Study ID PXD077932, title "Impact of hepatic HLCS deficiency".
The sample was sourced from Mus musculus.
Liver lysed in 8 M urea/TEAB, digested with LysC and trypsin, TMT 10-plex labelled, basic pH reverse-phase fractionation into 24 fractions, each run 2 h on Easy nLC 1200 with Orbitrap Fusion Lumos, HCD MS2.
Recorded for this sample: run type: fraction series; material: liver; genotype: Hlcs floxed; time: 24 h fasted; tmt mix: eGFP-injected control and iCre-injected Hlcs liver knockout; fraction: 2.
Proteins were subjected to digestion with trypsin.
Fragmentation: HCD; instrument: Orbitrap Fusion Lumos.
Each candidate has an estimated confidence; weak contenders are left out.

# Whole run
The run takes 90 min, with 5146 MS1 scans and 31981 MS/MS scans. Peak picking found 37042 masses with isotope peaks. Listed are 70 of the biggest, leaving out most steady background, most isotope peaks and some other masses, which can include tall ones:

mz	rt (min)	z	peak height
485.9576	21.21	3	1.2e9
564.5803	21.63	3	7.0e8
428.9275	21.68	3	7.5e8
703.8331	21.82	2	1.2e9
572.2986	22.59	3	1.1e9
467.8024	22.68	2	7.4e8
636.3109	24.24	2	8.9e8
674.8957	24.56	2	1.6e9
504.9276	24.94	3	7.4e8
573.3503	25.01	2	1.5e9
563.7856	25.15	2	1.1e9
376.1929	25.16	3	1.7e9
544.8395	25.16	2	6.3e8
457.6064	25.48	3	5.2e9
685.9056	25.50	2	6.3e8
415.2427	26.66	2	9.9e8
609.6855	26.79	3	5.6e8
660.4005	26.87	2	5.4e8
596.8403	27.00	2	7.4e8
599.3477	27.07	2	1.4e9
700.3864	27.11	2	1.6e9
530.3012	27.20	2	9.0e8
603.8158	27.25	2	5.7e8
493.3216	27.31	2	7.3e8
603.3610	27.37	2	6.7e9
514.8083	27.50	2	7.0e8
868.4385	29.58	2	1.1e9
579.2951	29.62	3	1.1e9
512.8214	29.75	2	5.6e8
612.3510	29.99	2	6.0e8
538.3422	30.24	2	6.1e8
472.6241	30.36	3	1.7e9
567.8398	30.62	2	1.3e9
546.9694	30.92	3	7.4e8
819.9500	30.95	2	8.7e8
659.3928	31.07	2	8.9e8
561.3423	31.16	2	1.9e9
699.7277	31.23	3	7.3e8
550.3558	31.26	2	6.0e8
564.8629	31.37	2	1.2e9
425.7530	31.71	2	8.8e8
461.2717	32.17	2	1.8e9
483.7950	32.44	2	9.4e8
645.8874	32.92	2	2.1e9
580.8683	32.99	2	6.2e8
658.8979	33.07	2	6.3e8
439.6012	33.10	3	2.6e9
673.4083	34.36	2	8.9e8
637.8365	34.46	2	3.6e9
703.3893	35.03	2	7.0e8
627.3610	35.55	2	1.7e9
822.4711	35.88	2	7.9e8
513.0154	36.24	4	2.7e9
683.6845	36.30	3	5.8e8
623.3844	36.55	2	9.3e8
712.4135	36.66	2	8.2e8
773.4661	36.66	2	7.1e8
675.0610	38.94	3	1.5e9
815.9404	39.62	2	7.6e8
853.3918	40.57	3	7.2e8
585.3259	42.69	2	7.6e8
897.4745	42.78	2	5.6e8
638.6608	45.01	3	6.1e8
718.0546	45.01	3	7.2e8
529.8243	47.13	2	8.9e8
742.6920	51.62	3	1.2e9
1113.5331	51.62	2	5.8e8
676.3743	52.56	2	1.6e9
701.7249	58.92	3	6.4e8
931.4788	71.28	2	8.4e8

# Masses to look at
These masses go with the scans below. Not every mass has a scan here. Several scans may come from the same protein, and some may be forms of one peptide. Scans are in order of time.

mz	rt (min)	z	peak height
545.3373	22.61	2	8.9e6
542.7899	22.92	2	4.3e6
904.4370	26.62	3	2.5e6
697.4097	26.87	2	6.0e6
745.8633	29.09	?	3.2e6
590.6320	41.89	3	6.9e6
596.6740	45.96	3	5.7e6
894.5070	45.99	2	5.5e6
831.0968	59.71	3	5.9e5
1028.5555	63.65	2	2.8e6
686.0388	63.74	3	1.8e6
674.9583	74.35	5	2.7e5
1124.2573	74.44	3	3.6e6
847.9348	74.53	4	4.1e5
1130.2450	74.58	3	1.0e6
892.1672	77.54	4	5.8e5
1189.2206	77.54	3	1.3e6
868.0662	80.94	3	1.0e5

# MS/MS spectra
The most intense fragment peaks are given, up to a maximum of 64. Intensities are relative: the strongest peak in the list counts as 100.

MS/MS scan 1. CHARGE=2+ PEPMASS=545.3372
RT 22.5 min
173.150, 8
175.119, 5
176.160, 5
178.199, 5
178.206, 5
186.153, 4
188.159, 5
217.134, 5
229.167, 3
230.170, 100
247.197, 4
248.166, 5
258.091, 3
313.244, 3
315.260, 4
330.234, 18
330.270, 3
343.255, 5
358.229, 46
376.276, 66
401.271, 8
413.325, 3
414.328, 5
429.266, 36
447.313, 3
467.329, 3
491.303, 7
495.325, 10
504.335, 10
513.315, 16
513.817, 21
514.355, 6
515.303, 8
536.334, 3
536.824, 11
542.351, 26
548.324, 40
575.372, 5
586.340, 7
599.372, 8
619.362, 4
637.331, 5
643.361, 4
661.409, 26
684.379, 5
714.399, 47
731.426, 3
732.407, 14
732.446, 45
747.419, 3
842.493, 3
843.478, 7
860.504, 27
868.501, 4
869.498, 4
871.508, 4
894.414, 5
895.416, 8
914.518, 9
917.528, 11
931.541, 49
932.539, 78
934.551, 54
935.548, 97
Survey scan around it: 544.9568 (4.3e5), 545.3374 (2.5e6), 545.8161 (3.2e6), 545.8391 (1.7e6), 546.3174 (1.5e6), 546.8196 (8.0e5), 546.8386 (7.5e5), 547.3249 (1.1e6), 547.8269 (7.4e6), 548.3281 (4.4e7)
ID: [TMT6plex]-GALDGAK[TMT6plex]
P(correct): 0.99
Protein: Steroid receptor-associated and regulated protein (Srarp, Q3ULG3)
Ion assignments: 230.170 (whole tag); 330.234 (a2); 358.229 (b2); 376.276 (y1); 447.313 (y2); 504.335 (y3); 536.334 (prec-18(2+)); 536.824 (prec-17(2+)); 586.340 (b4); 619.362 (y4); 643.361 (b5); 714.399 (b6); 732.446 (y5)

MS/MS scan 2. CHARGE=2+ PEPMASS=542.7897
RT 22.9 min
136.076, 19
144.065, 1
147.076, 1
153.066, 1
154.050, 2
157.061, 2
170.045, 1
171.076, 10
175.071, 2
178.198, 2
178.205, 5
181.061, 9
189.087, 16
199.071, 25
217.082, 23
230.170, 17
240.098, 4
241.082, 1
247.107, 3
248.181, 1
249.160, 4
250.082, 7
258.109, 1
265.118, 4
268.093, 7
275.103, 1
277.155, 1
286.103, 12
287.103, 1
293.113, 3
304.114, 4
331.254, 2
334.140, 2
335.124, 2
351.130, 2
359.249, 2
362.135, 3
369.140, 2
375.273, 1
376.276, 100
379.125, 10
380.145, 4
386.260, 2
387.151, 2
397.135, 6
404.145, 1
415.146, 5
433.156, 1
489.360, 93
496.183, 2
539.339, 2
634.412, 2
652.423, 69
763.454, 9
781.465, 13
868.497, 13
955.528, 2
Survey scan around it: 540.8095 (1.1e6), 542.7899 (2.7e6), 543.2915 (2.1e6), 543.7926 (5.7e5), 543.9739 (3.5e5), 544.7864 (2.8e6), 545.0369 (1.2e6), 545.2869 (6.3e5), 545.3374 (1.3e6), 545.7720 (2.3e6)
ID: ESSEYLK[TMT6plex]
P(correct): 0.99
Protein: Clustered mitochondria protein homolog (Cluh, Q5SW19)
Ion assignments: 136.076 (imm Y); 147.076 (internal SS-28); 157.061 (internal SS-18); 175.071 (internal SS); 189.087 (a2); 199.071 (b2-18); 217.082 (b2); 230.170 (whole tag); 249.160 (internal YL-28); 265.118 (internal EY-28); 275.103 (internal EY-18); 277.155 (internal YL); 286.103 (b3-18); 293.113 (internal EY); 304.114 (b3); 359.249 (y1-17); 362.135 (internal SEY-18); 376.276 (y1); 380.145 (internal SEY); 415.146 (b4-18); 433.156 (b4); 489.360 (y2); 634.412 (y3-18); 652.423 (y3); 763.454 (y4-18); 781.465 (y4); 868.497 (y5); 955.528 (y6)

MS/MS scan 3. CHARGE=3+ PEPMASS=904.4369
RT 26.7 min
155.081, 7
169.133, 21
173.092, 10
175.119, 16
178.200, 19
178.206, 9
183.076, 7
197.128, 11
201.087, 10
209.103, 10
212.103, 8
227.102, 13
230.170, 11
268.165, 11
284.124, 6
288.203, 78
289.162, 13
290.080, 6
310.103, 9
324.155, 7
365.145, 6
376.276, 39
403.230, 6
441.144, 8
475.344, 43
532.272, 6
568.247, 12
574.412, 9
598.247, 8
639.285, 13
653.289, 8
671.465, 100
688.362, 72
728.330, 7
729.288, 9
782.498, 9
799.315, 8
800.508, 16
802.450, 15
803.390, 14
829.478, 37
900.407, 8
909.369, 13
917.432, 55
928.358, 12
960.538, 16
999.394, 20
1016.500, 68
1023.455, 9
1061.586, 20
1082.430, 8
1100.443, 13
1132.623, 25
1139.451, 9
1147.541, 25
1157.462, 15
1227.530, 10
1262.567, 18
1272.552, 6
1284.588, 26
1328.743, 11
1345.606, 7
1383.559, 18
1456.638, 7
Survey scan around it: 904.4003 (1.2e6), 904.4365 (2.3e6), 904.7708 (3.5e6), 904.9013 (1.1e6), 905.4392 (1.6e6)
ID: AHSSGGAAC[Carbamidomethyl]EATGPEPVATC[Carbamidomethyl]EPVVK[TMT6plex]
P(correct): 0.99
Protein: 2',5'-phosphodiesterase 12 (Pde12, Q3TIU4)
Ion assignments: 209.103 (b2); 230.170 (whole tag); 268.165 (internal PVA); 284.124 (internal GPE); 324.155 (internal PEP); 376.276 (y1); 475.344 (y2); 568.247 (b7); 574.412 (y3); 639.285 (b8); 671.465 (y4); 782.498 (y5-18); 799.315 (b9); 800.508 (y5); 928.358 (b10); 960.538 (y6); 999.394 (b11); 1061.586 (y7); 1082.430 (b12-18); 1100.443 (b12); 1132.623 (y8); 1139.451 (b13-18); 1157.462 (b13); 1328.743 (y10); 1383.559 (b15)

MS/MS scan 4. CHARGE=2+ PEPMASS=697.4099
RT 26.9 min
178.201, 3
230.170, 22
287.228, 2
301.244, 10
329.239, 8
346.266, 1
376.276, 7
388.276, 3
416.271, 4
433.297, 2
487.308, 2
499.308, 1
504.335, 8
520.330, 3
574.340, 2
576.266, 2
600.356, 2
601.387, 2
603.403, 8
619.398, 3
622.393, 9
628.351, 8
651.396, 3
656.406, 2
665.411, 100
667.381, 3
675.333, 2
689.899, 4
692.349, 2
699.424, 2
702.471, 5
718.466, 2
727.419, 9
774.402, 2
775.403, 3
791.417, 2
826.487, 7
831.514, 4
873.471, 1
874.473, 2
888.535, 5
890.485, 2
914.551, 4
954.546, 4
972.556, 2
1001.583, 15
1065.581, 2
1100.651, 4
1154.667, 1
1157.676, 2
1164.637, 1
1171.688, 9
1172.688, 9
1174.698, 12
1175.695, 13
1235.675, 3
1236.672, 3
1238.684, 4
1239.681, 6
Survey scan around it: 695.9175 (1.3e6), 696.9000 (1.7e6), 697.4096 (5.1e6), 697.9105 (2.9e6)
ID: [TMT6plex]-VSM[Oxidation]EVVQK[TMT6plex]
P(correct): 0.99
Protein: Quinone oxidoreductase-like protein 1 (Cryzl1, Q921W4)
Ion assignments: 230.170 (whole tag); 301.244 (a1); 329.239 (b1); 376.276 (y1); 388.276 (a2); 416.271 (b2); 487.308 (y2-17); 499.308 (b3-64); 504.335 (y2); 603.403 (y3); 628.351 (b4-64); 665.411 (prec-64(2+)); 692.349 (b4); 702.471 (y4); 727.419 (b5-64); 791.417 (b5); 826.487 (b6-64); 831.514 (y5); 890.485 (b6); 914.551 (y6-64); 954.546 (b7-64); 1001.583 (y7-64); 1065.581 (y7)

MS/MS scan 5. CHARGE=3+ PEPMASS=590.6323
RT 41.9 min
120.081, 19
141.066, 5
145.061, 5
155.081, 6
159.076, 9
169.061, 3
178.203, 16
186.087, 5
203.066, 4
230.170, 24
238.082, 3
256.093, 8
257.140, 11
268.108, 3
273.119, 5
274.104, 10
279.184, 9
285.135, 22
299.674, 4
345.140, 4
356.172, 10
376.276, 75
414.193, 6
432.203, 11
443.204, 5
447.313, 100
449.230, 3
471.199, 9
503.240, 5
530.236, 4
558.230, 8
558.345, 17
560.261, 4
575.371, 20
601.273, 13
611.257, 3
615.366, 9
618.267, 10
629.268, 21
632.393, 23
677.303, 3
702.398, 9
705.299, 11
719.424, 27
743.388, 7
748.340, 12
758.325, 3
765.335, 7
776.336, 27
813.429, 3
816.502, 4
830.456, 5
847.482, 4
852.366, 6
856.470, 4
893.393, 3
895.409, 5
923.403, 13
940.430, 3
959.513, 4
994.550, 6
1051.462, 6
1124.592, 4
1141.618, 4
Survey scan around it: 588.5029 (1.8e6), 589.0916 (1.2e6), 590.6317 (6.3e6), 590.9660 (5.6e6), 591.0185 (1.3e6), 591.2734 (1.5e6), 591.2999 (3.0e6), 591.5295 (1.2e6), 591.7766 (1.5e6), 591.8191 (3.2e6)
ID: ASDAFHFFQSGQAK[TMT6plex]
P(correct): 0.99
Protein: Clustered mitochondria protein homolog (Cluh, Q5SW19)
Ion assignments: 120.081 (imm F); 141.066 (b2-18); 145.061 (internal SG); 159.076 (b2); 186.087 (internal GQ); 203.066 (internal SD); 230.170 (whole tag); 256.093 (b3-18); 257.140 (internal FH-28); 273.119 (internal QSG); 274.104 (b3); 285.135 (internal FH); 345.140 (b4); 356.172 (internal AFH); 376.276 (y1); 432.203 (internal FHF); 447.313 (y2); 471.199 (internal DAFH); 503.240 (internal AFHF); 558.345 (y3-17); 560.261 (internal HFFQ); 575.371 (y3); 601.273 (a6); 611.257 (b6-18); 615.366 (y4-17); 629.268 (b6); 632.393 (y4); 702.398 (y5-17); 719.424 (y5); 748.340 (a7); 758.325 (b7-18); 776.336 (b7); 830.456 (y6-17); 847.482 (y6); 895.409 (a8); 923.403 (b8); 994.550 (y7); 1051.462 (b9); 1124.592 (y8-17); 1141.618 (y8)

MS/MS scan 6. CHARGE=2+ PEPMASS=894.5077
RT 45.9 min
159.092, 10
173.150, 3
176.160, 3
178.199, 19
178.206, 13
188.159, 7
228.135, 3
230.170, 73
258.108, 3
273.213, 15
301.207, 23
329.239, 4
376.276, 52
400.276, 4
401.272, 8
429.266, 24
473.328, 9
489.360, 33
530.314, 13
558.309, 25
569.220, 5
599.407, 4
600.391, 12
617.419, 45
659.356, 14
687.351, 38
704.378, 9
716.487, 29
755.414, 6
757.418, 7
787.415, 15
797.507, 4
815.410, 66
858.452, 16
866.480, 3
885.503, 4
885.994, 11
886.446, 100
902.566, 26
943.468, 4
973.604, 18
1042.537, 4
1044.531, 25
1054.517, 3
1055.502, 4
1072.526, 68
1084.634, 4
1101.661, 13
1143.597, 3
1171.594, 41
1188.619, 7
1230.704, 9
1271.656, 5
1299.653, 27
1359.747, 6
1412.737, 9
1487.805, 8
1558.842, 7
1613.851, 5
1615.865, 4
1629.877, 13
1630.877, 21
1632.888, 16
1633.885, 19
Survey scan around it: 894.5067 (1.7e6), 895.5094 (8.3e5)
ID: [TMT6plex]-AQEEQAWVQLK[TMT6plex]
P(correct): 0.99
Protein: Small ribosomal subunit protein mS26 (Mrps26, Q80ZS3)
Ion assignments: 159.092 (imm W); 228.135 (internal VQ); 230.170 (whole tag); 258.108 (internal QE); 273.213 (a1); 301.207 (b1); 376.276 (y1); 401.272 (a2); 429.266 (b2); 489.360 (y2); 530.314 (a3); 558.309 (b3); 599.407 (y3-18); 600.391 (y3-17); 617.419 (y3); 659.356 (a4); 687.351 (b4); 716.487 (y4); 787.415 (a5); 815.410 (b5); 858.452 (a6); 885.503 (prec-18(2+)); 885.994 (prec-17(2+)); 886.446 (b6); 902.566 (y5); 973.604 (y6); 1044.531 (a7); 1054.517 (b7-18); 1055.502 (b7-17); 1072.526 (b7); 1084.634 (y7-17); 1101.661 (y7); 1143.597 (a8); 1171.594 (b8); 1230.704 (y8); 1271.656 (a9); 1299.653 (b9); 1359.747 (y9); 1412.737 (b10); 1487.805 (y10)

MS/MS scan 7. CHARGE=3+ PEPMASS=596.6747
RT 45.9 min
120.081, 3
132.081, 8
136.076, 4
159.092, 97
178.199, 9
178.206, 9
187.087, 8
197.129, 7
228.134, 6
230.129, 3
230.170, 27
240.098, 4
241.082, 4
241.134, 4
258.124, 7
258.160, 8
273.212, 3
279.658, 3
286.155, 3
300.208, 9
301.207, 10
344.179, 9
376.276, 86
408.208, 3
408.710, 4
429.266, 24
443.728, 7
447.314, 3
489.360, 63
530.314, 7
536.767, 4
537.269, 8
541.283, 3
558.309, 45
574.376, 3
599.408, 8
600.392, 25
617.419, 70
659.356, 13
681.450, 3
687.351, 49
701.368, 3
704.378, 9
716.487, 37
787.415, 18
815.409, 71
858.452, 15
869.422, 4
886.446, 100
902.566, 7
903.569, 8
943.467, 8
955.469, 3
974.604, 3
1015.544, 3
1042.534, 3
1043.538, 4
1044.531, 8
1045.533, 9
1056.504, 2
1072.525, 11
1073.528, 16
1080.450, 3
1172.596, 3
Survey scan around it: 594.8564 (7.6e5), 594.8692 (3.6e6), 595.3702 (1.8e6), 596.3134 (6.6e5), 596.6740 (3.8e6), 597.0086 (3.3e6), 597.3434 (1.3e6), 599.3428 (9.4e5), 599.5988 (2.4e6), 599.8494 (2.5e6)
The same neutral mass as scan 6, in a different charge state and at about the same time. Recurring here: that scan's b5, b6, b7, y1, y2, y3, y4 and y5.
ID: [TMT6plex]-AQEEQAWVQLK[TMT6plex]
P(correct): 0.99
Protein: Small ribosomal subunit protein mS26 (Mrps26, Q80ZS3)
Ion assignments: 159.092 (imm W); 228.134 (internal VQ); 230.129 (internal AW-28); 230.170 (whole tag); 258.124 (internal AW); 258.160 (internal WV-28); 273.212 (a1); 286.155 (internal WV); 301.207 (b1); 376.276 (y1); 429.266 (b2); 489.360 (y2); 530.314 (a3); 541.283 (b3-17); 558.309 (b3); 599.408 (y3-18); 600.392 (y3-17); 617.419 (y3); 659.356 (a4); 687.351 (b4); 716.487 (y4); 787.415 (a5); 815.409 (b5); 858.452 (a6); 869.422 (b6-17); 886.446 (b6); 902.566 (y5); 1044.531 (a7); 1045.533 (a7 13C); 1072.525 (b7)

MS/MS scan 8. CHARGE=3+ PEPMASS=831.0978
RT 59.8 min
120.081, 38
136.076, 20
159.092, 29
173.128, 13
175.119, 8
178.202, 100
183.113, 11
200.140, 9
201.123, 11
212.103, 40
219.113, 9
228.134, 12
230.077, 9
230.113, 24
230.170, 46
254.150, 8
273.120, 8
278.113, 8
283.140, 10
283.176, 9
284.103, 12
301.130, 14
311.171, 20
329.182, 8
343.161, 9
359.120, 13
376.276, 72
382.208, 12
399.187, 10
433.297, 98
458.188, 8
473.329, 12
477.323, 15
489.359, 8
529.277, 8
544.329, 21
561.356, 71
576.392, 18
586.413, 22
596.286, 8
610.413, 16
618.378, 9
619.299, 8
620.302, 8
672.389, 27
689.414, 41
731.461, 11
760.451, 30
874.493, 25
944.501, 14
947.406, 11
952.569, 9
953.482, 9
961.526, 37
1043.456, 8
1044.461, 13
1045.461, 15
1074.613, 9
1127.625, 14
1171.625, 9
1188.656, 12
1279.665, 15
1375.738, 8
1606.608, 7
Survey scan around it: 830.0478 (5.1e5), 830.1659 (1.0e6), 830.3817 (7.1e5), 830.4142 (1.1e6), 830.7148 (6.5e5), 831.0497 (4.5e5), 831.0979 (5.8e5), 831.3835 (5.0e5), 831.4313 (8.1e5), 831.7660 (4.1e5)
ID: GATVAFLNDEVWNLSNAQQGK[TMT6plex]
P(correct): 0.99
Protein: Quinone oxidoreductase-like protein 1 (Cryzl1, Q921W4)
Ion assignments: 120.081 (imm F); 159.092 (imm W); 173.128 (internal TV-28); 183.113 (internal TV-18); 200.140 (internal LN-28); 201.123 (internal TV); 212.103 (b3-18); 219.113 (internal AF); 228.134 (internal LN); 230.077 (internal ND); 230.113 (b3); 230.170 (whole tag); 273.120 (internal SNA); 301.130 (internal WN); 311.171 (b4-18); 329.182 (b4); 343.161 (internal LND); 359.120 (internal NDE); 376.276 (y1); 382.208 (b5-18); 433.297 (y2); 458.188 (internal NDEV); 529.277 (b6-18); 544.329 (y3-17); 561.356 (y3); 672.389 (y4-17); 689.414 (y4); 760.451 (y5); 874.493 (y6); 944.501 (y7-17); 961.526 (y7); 1074.613 (y8); 1171.625 (y9-17); 1188.656 (y9)

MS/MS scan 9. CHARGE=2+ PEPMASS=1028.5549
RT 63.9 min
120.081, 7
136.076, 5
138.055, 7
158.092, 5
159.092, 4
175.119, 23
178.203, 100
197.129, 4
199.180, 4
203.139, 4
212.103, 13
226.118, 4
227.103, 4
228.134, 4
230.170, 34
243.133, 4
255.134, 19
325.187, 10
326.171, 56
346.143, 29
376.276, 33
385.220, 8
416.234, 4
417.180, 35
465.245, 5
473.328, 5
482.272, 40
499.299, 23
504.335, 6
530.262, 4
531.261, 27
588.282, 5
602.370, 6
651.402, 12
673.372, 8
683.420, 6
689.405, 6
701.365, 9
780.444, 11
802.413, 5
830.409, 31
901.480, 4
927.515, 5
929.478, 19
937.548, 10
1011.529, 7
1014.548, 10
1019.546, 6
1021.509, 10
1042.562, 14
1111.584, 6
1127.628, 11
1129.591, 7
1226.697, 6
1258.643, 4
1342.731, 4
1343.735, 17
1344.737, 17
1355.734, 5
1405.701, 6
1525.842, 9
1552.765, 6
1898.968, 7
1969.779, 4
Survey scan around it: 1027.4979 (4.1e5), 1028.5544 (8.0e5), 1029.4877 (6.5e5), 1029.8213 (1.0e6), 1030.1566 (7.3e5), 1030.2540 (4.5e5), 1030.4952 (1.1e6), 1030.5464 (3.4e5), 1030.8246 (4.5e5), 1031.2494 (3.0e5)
ID: [TMT6plex]-GEDGLEVLSFEFQK[TMT6plex]
P(correct): 0.99
Protein: Endoplasmic reticulum transmembrane helix translocase (Atp13a1, Q9EPE9)
Ion assignments: 120.081 (imm F); 230.170 (whole tag); 376.276 (y1); 416.234 (b2); 504.335 (y2); 531.261 (b3); 588.282 (b4); 651.402 (y3); 673.372 (a5); 701.365 (b5); 780.444 (y4); 802.413 (a6); 830.409 (b6); 901.480 (a7); 927.515 (y5); 929.478 (b7); 1014.548 (y6); 1019.546 (prec-18(2+)); 1042.562 (b8); 1111.584 (b9-18); 1127.628 (y7); 1129.591 (b9); 1226.697 (y8); 1258.643 (b10-18); 1355.734 (y9); 1405.701 (b11); 1525.842 (y11); 1552.765 (b12)

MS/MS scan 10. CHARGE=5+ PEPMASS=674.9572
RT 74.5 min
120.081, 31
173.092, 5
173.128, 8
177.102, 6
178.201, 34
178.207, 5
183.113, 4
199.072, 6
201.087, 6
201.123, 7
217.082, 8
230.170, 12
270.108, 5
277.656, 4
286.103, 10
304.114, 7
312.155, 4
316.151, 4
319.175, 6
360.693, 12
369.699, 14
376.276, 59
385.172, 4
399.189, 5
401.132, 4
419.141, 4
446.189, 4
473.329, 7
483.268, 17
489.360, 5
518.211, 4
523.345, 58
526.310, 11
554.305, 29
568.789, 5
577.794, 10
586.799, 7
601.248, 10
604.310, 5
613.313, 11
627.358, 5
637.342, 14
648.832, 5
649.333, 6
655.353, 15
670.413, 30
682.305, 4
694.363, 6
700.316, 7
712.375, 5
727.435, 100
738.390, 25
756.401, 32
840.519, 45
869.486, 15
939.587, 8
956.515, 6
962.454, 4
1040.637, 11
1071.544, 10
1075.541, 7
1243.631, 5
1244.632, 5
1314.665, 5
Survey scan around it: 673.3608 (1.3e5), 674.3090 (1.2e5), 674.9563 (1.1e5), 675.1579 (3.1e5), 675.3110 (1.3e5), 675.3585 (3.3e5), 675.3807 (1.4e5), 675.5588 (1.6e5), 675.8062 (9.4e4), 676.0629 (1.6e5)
ID: RTGPAATTLSDTAAAESLVDSSEVTVIGFFK[TMT6plex]
P(correct): 0.99
Protein: Protein disulfide-isomerase (P4hb, P09103)
Ion assignments: 120.081 (imm F); 173.092 (internal AT); 173.128 (internal LS-28); 183.113 (internal LS-18); 199.072 (internal DT-18); 201.087 (internal AE); 201.123 (internal LS); 217.082 (internal DT); 230.170 (whole tag); 277.656 (b6(2+)); 286.103 (internal SDT-18); 304.114 (internal SDT); 316.151 (internal LSD); 319.175 (b7-18(2+)); 369.699 (b8-18(2+)); 376.276 (y1); 419.141 (internal DSSE); 483.268 (b5); 523.345 (y2); 526.310 (a6); 554.305 (b6); 577.794 (b12-18(2+)); 586.799 (b12(2+)); 613.313 (b13-18(2+)); 627.358 (a7); 637.342 (b7-18); 648.832 (b14-18(2+)); 649.333 (b14-18(2+) 13C); 655.353 (b7); 670.413 (y3); 727.435 (y4); 738.390 (b8-18); 756.401 (b8); 840.519 (y5); 869.486 (b9); 939.587 (y6); 956.515 (b10); 1040.637 (y7); 1071.544 (b11); 1243.631 (b13); 1244.632 (b13 13C); 1314.665 (b14)

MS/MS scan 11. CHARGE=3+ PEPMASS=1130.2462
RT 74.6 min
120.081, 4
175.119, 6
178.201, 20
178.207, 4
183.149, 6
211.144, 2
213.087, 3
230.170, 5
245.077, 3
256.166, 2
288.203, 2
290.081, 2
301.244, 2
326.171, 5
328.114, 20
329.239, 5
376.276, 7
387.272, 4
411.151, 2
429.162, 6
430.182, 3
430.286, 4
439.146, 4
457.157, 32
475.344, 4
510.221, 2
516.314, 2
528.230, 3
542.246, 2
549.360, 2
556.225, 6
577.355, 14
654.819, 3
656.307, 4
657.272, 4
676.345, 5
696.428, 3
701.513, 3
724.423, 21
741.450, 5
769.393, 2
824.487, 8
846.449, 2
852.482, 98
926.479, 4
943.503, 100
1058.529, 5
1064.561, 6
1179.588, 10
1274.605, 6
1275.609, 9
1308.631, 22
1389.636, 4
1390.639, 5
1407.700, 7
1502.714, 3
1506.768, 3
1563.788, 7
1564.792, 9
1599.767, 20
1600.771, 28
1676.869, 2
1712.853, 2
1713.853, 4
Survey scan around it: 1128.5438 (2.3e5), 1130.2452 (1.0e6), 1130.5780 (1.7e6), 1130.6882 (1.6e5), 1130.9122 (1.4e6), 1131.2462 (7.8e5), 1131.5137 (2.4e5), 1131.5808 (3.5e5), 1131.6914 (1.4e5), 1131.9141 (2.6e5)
ID: [TMT6plex]-VTFFQPDDEVVGILPLDSEDPGLC[Carbamidomethyl]EVIR
P(correct): 0.99
Protein: Quinone oxidoreductase-like protein 1 (Cryzl1, Q921W4)
Ion assignments: 120.081 (imm F); 175.119 (y1); 183.149 (internal LP-28); 211.144 (internal LP); 213.087 (internal PD); 230.170 (whole tag); 245.077 (internal DE); 256.166 (internal VVG); 288.203 (y2); 290.081 (internal C[Carbamidomethyl]E); 301.244 (a1); 326.171 (internal PLD); 328.114 (internal PDD); 329.239 (b1); 387.272 (y3); 429.162 (internal SEDP); 430.286 (b2); 457.157 (internal PDDE); 516.314 (y4); 542.246 (internal PLDSE); 549.360 (a3); 556.225 (internal PDDEV); 577.355 (b3); 656.307 (internal PGLC[Carbamidomethyl]EV); 657.272 (internal PLDSED); 676.345 (y5); 696.428 (a4); 724.423 (b4); 824.487 (a5); 846.449 (y7); 852.482 (b5); 926.479 (y8-17); 943.503 (y8); 1058.529 (y9); 1064.561 (b7); 1179.588 (b8); 1274.605 (y11); 1275.609 (y11 13C); 1308.631 (b9); 1389.636 (y12); 1390.639 (y12 13C); 1407.700 (b10); 1502.714 (y13); 1506.768 (b11); 1563.788 (b12); 1564.792 (b12 13C); 1599.767 (y14); 1600.771 (y14 13C); 1676.869 (b13); 1712.853 (y15); 1713.853 (y15 13C)

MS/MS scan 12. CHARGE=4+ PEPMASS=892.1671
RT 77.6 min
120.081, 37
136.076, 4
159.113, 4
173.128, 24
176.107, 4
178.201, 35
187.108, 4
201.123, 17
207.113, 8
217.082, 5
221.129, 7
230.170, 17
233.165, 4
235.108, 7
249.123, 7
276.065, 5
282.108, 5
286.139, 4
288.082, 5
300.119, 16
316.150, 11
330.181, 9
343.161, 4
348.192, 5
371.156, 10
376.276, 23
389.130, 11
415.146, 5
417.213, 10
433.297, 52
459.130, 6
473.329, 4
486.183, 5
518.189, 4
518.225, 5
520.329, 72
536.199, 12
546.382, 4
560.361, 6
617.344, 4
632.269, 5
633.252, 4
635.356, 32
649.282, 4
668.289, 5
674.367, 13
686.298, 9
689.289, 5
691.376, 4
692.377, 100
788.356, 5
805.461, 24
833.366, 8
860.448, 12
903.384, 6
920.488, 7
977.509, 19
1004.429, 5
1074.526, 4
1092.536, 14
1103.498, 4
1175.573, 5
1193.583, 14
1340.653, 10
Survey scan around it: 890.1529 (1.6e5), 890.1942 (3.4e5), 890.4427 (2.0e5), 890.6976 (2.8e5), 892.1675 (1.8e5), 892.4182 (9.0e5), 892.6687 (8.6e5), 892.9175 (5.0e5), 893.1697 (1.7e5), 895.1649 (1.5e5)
ID: SLDPSDAFNGVDC[Carbamidomethyl]NSLSFLSVFTDGDLGDSGK[TMT6plex]
P(correct): 0.99
Protein: Clustered mitochondria protein homolog (Cluh, Q5SW19)
Ion assignments: 120.081 (imm F); 159.113 (internal SV-28); 173.128 (a2); 187.108 (internal SV); 201.123 (b2); 207.113 (internal SF-28); 217.082 (internal TD); 221.129 (internal FT-28); 230.170 (whole tag); 235.108 (internal SF); 249.123 (internal FT); 276.065 (internal DC[Carbamidomethyl]); 282.108 (internal DPS-18); 286.139 (internal GDL); 288.082 (internal DGD); 300.119 (internal DPS); 316.150 (b3); 330.181 (internal LSF-18); 343.161 (internal GDLG); 348.192 (internal LSF); 371.156 (internal PSDA); 376.276 (y1); 389.130 (internal TDGD); 415.146 (internal DPSD); 433.297 (y2); 518.225 (internal PSDAF); 520.329 (y3); 617.344 (y4-18); 632.269 (internal PSDAFN); 635.356 (y4); 668.289 (b7-18); 674.367 (y5-18); 686.298 (b7); 692.377 (y5); 805.461 (y6); 833.366 (b8); 920.488 (y7); 977.509 (y8); 1004.429 (b10); 1074.526 (y9-18); 1092.536 (y9); 1103.498 (b11); 1175.573 (y10-18); 1193.583 (y10); 1340.653 (y11)

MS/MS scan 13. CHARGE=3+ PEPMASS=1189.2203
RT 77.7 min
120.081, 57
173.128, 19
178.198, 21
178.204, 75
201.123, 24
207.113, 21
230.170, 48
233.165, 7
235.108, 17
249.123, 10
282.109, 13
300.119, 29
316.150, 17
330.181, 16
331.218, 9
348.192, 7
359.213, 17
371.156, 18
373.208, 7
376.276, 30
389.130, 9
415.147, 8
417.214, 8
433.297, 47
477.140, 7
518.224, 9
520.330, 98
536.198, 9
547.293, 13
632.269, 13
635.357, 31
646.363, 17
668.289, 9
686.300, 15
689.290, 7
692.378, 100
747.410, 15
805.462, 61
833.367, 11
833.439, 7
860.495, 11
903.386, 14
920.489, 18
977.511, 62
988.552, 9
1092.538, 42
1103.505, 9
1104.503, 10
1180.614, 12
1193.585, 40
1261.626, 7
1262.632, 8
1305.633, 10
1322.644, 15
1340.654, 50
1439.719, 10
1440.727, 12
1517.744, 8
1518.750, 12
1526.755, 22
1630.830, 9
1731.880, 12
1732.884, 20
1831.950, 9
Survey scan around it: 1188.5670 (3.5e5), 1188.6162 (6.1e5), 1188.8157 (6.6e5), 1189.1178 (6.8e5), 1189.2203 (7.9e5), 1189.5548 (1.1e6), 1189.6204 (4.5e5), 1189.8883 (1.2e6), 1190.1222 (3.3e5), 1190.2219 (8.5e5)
Same neutral mass as scan 12, in a different charge state and at about the same time. Shared peaks include scan 12's y4, y5, y6, y7, y8, y9, y10 and y11.
ID: SLDPSDAFNGVDC[Carbamidomethyl]NSLSFLSVFTDGDLGDSGK[TMT6plex]
P(correct): 0.99
Protein: Clustered mitochondria protein homolog (Cluh, Q5SW19)
Ion assignments: 120.081 (imm F); 173.128 (a2); 201.123 (b2); 207.113 (internal SF-28); 230.170 (whole tag); 235.108 (internal SF); 249.123 (internal FT); 282.109 (internal DPS-18); 300.119 (internal DPS); 316.150 (b3); 330.181 (internal LSF-18); 348.192 (internal LSF); 371.156 (internal PSDA); 376.276 (y1); 389.130 (internal TDGD); 415.147 (internal DPSD); 433.297 (y2); 477.140 (internal DC[Carbamidomethyl]NS); 518.224 (internal PSDAF); 520.330 (y3); 632.269 (internal PSDAFN); 635.357 (y4); 668.289 (b7-18); 686.300 (b7); 692.378 (y5); 805.462 (y6); 833.367 (b8); 920.489 (y7); 977.511 (y8); 1092.538 (y9); 1103.505 (b11); 1104.503 (b11 13C); 1193.585 (y10); 1322.644 (y11-18); 1340.654 (y11); 1439.719 (y12); 1440.727 (y12 13C); 1526.755 (y13)

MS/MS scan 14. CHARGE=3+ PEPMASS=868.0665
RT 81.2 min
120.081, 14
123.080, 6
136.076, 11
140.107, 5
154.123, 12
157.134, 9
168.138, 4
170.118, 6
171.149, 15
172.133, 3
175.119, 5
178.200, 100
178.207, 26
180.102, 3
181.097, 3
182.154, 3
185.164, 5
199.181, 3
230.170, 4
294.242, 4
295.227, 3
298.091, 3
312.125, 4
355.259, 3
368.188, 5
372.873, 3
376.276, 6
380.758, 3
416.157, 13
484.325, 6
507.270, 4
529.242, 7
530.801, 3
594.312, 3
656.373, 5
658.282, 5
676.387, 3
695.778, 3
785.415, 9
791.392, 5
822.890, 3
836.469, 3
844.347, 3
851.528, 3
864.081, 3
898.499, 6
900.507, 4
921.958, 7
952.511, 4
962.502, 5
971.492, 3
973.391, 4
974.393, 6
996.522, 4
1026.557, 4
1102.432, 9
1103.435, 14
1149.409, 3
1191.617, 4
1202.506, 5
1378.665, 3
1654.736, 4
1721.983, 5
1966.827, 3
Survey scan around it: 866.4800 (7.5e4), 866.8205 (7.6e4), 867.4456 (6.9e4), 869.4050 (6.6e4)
ID: no reliable match

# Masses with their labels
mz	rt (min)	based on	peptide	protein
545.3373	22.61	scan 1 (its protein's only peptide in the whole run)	[TMT6plex]-GALDGAK[TMT6plex]	Srarp (rests on one peptide)
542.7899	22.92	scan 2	ESSEYLK[TMT6plex]	Cluh
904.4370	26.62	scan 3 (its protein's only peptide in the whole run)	AHSSGGAAC[Carbamidomethyl]EATGPEPVATC[Carbamidomethyl]EPVVK[TMT6plex]	Pde12 (rests on one peptide)
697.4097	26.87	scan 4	[TMT6plex]-VSM[Oxidation]EVVQK[TMT6plex]	Cryzl1
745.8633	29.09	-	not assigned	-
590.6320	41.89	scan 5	ASDAFHFFQSGQAK[TMT6plex]	Cluh
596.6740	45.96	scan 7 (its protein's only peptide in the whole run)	[TMT6plex]-AQEEQAWVQLK[TMT6plex]	Mrps26 (rests on one peptide)
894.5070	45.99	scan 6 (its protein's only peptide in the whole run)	[TMT6plex]-AQEEQAWVQLK[TMT6plex]	Mrps26 (rests on one peptide)
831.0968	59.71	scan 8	GATVAFLNDEVWNLSNAQQGK[TMT6plex]	Cryzl1
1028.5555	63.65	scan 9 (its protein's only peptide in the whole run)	[TMT6plex]-GEDGLEVLSFEFQK[TMT6plex]	Atp13a1 (rests on one peptide)
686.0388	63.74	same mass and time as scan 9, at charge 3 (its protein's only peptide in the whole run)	[TMT6plex]-GEDGLEVLSFEFQK[TMT6plex]	Atp13a1 (rests on one peptide)
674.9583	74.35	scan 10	RTGPAATTLSDTAAAESLVDSSEVTVIGFFK[TMT6plex]	P4hb
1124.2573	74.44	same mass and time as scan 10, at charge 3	RTGPAATTLSDTAAAESLVDSSEVTVIGFFK[TMT6plex]	P4hb
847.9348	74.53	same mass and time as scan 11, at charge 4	[TMT6plex]-VTFFQPDDEVVGILPLDSEDPGLC[Carbamidomethyl]EVIR	Cryzl1
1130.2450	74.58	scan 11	[TMT6plex]-VTFFQPDDEVVGILPLDSEDPGLC[Carbamidomethyl]EVIR	Cryzl1
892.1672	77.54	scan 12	SLDPSDAFNGVDC[Carbamidomethyl]NSLSFLSVFTDGDLGDSGK[TMT6plex]	Cluh
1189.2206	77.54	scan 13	SLDPSDAFNGVDC[Carbamidomethyl]NSLSFLSVFTDGDLGDSGK[TMT6plex]	Cluh
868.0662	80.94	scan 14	not assigned	-

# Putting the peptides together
- Scans 2, 5, 12 and 13: 3 peptides of Clustered mitochondria protein homolog (Cluh, Q5SW19). These scans cover residues 141-172, 977-990 and 1191-1197 of its 1315 residues.
- Scans 4, 8 and 11: 3 peptides of Quinone oxidoreductase-like protein 1 (Cryzl1, Q921W4). These scans cover residues 77-104, 278-298 and 330-337 of its 348 residues.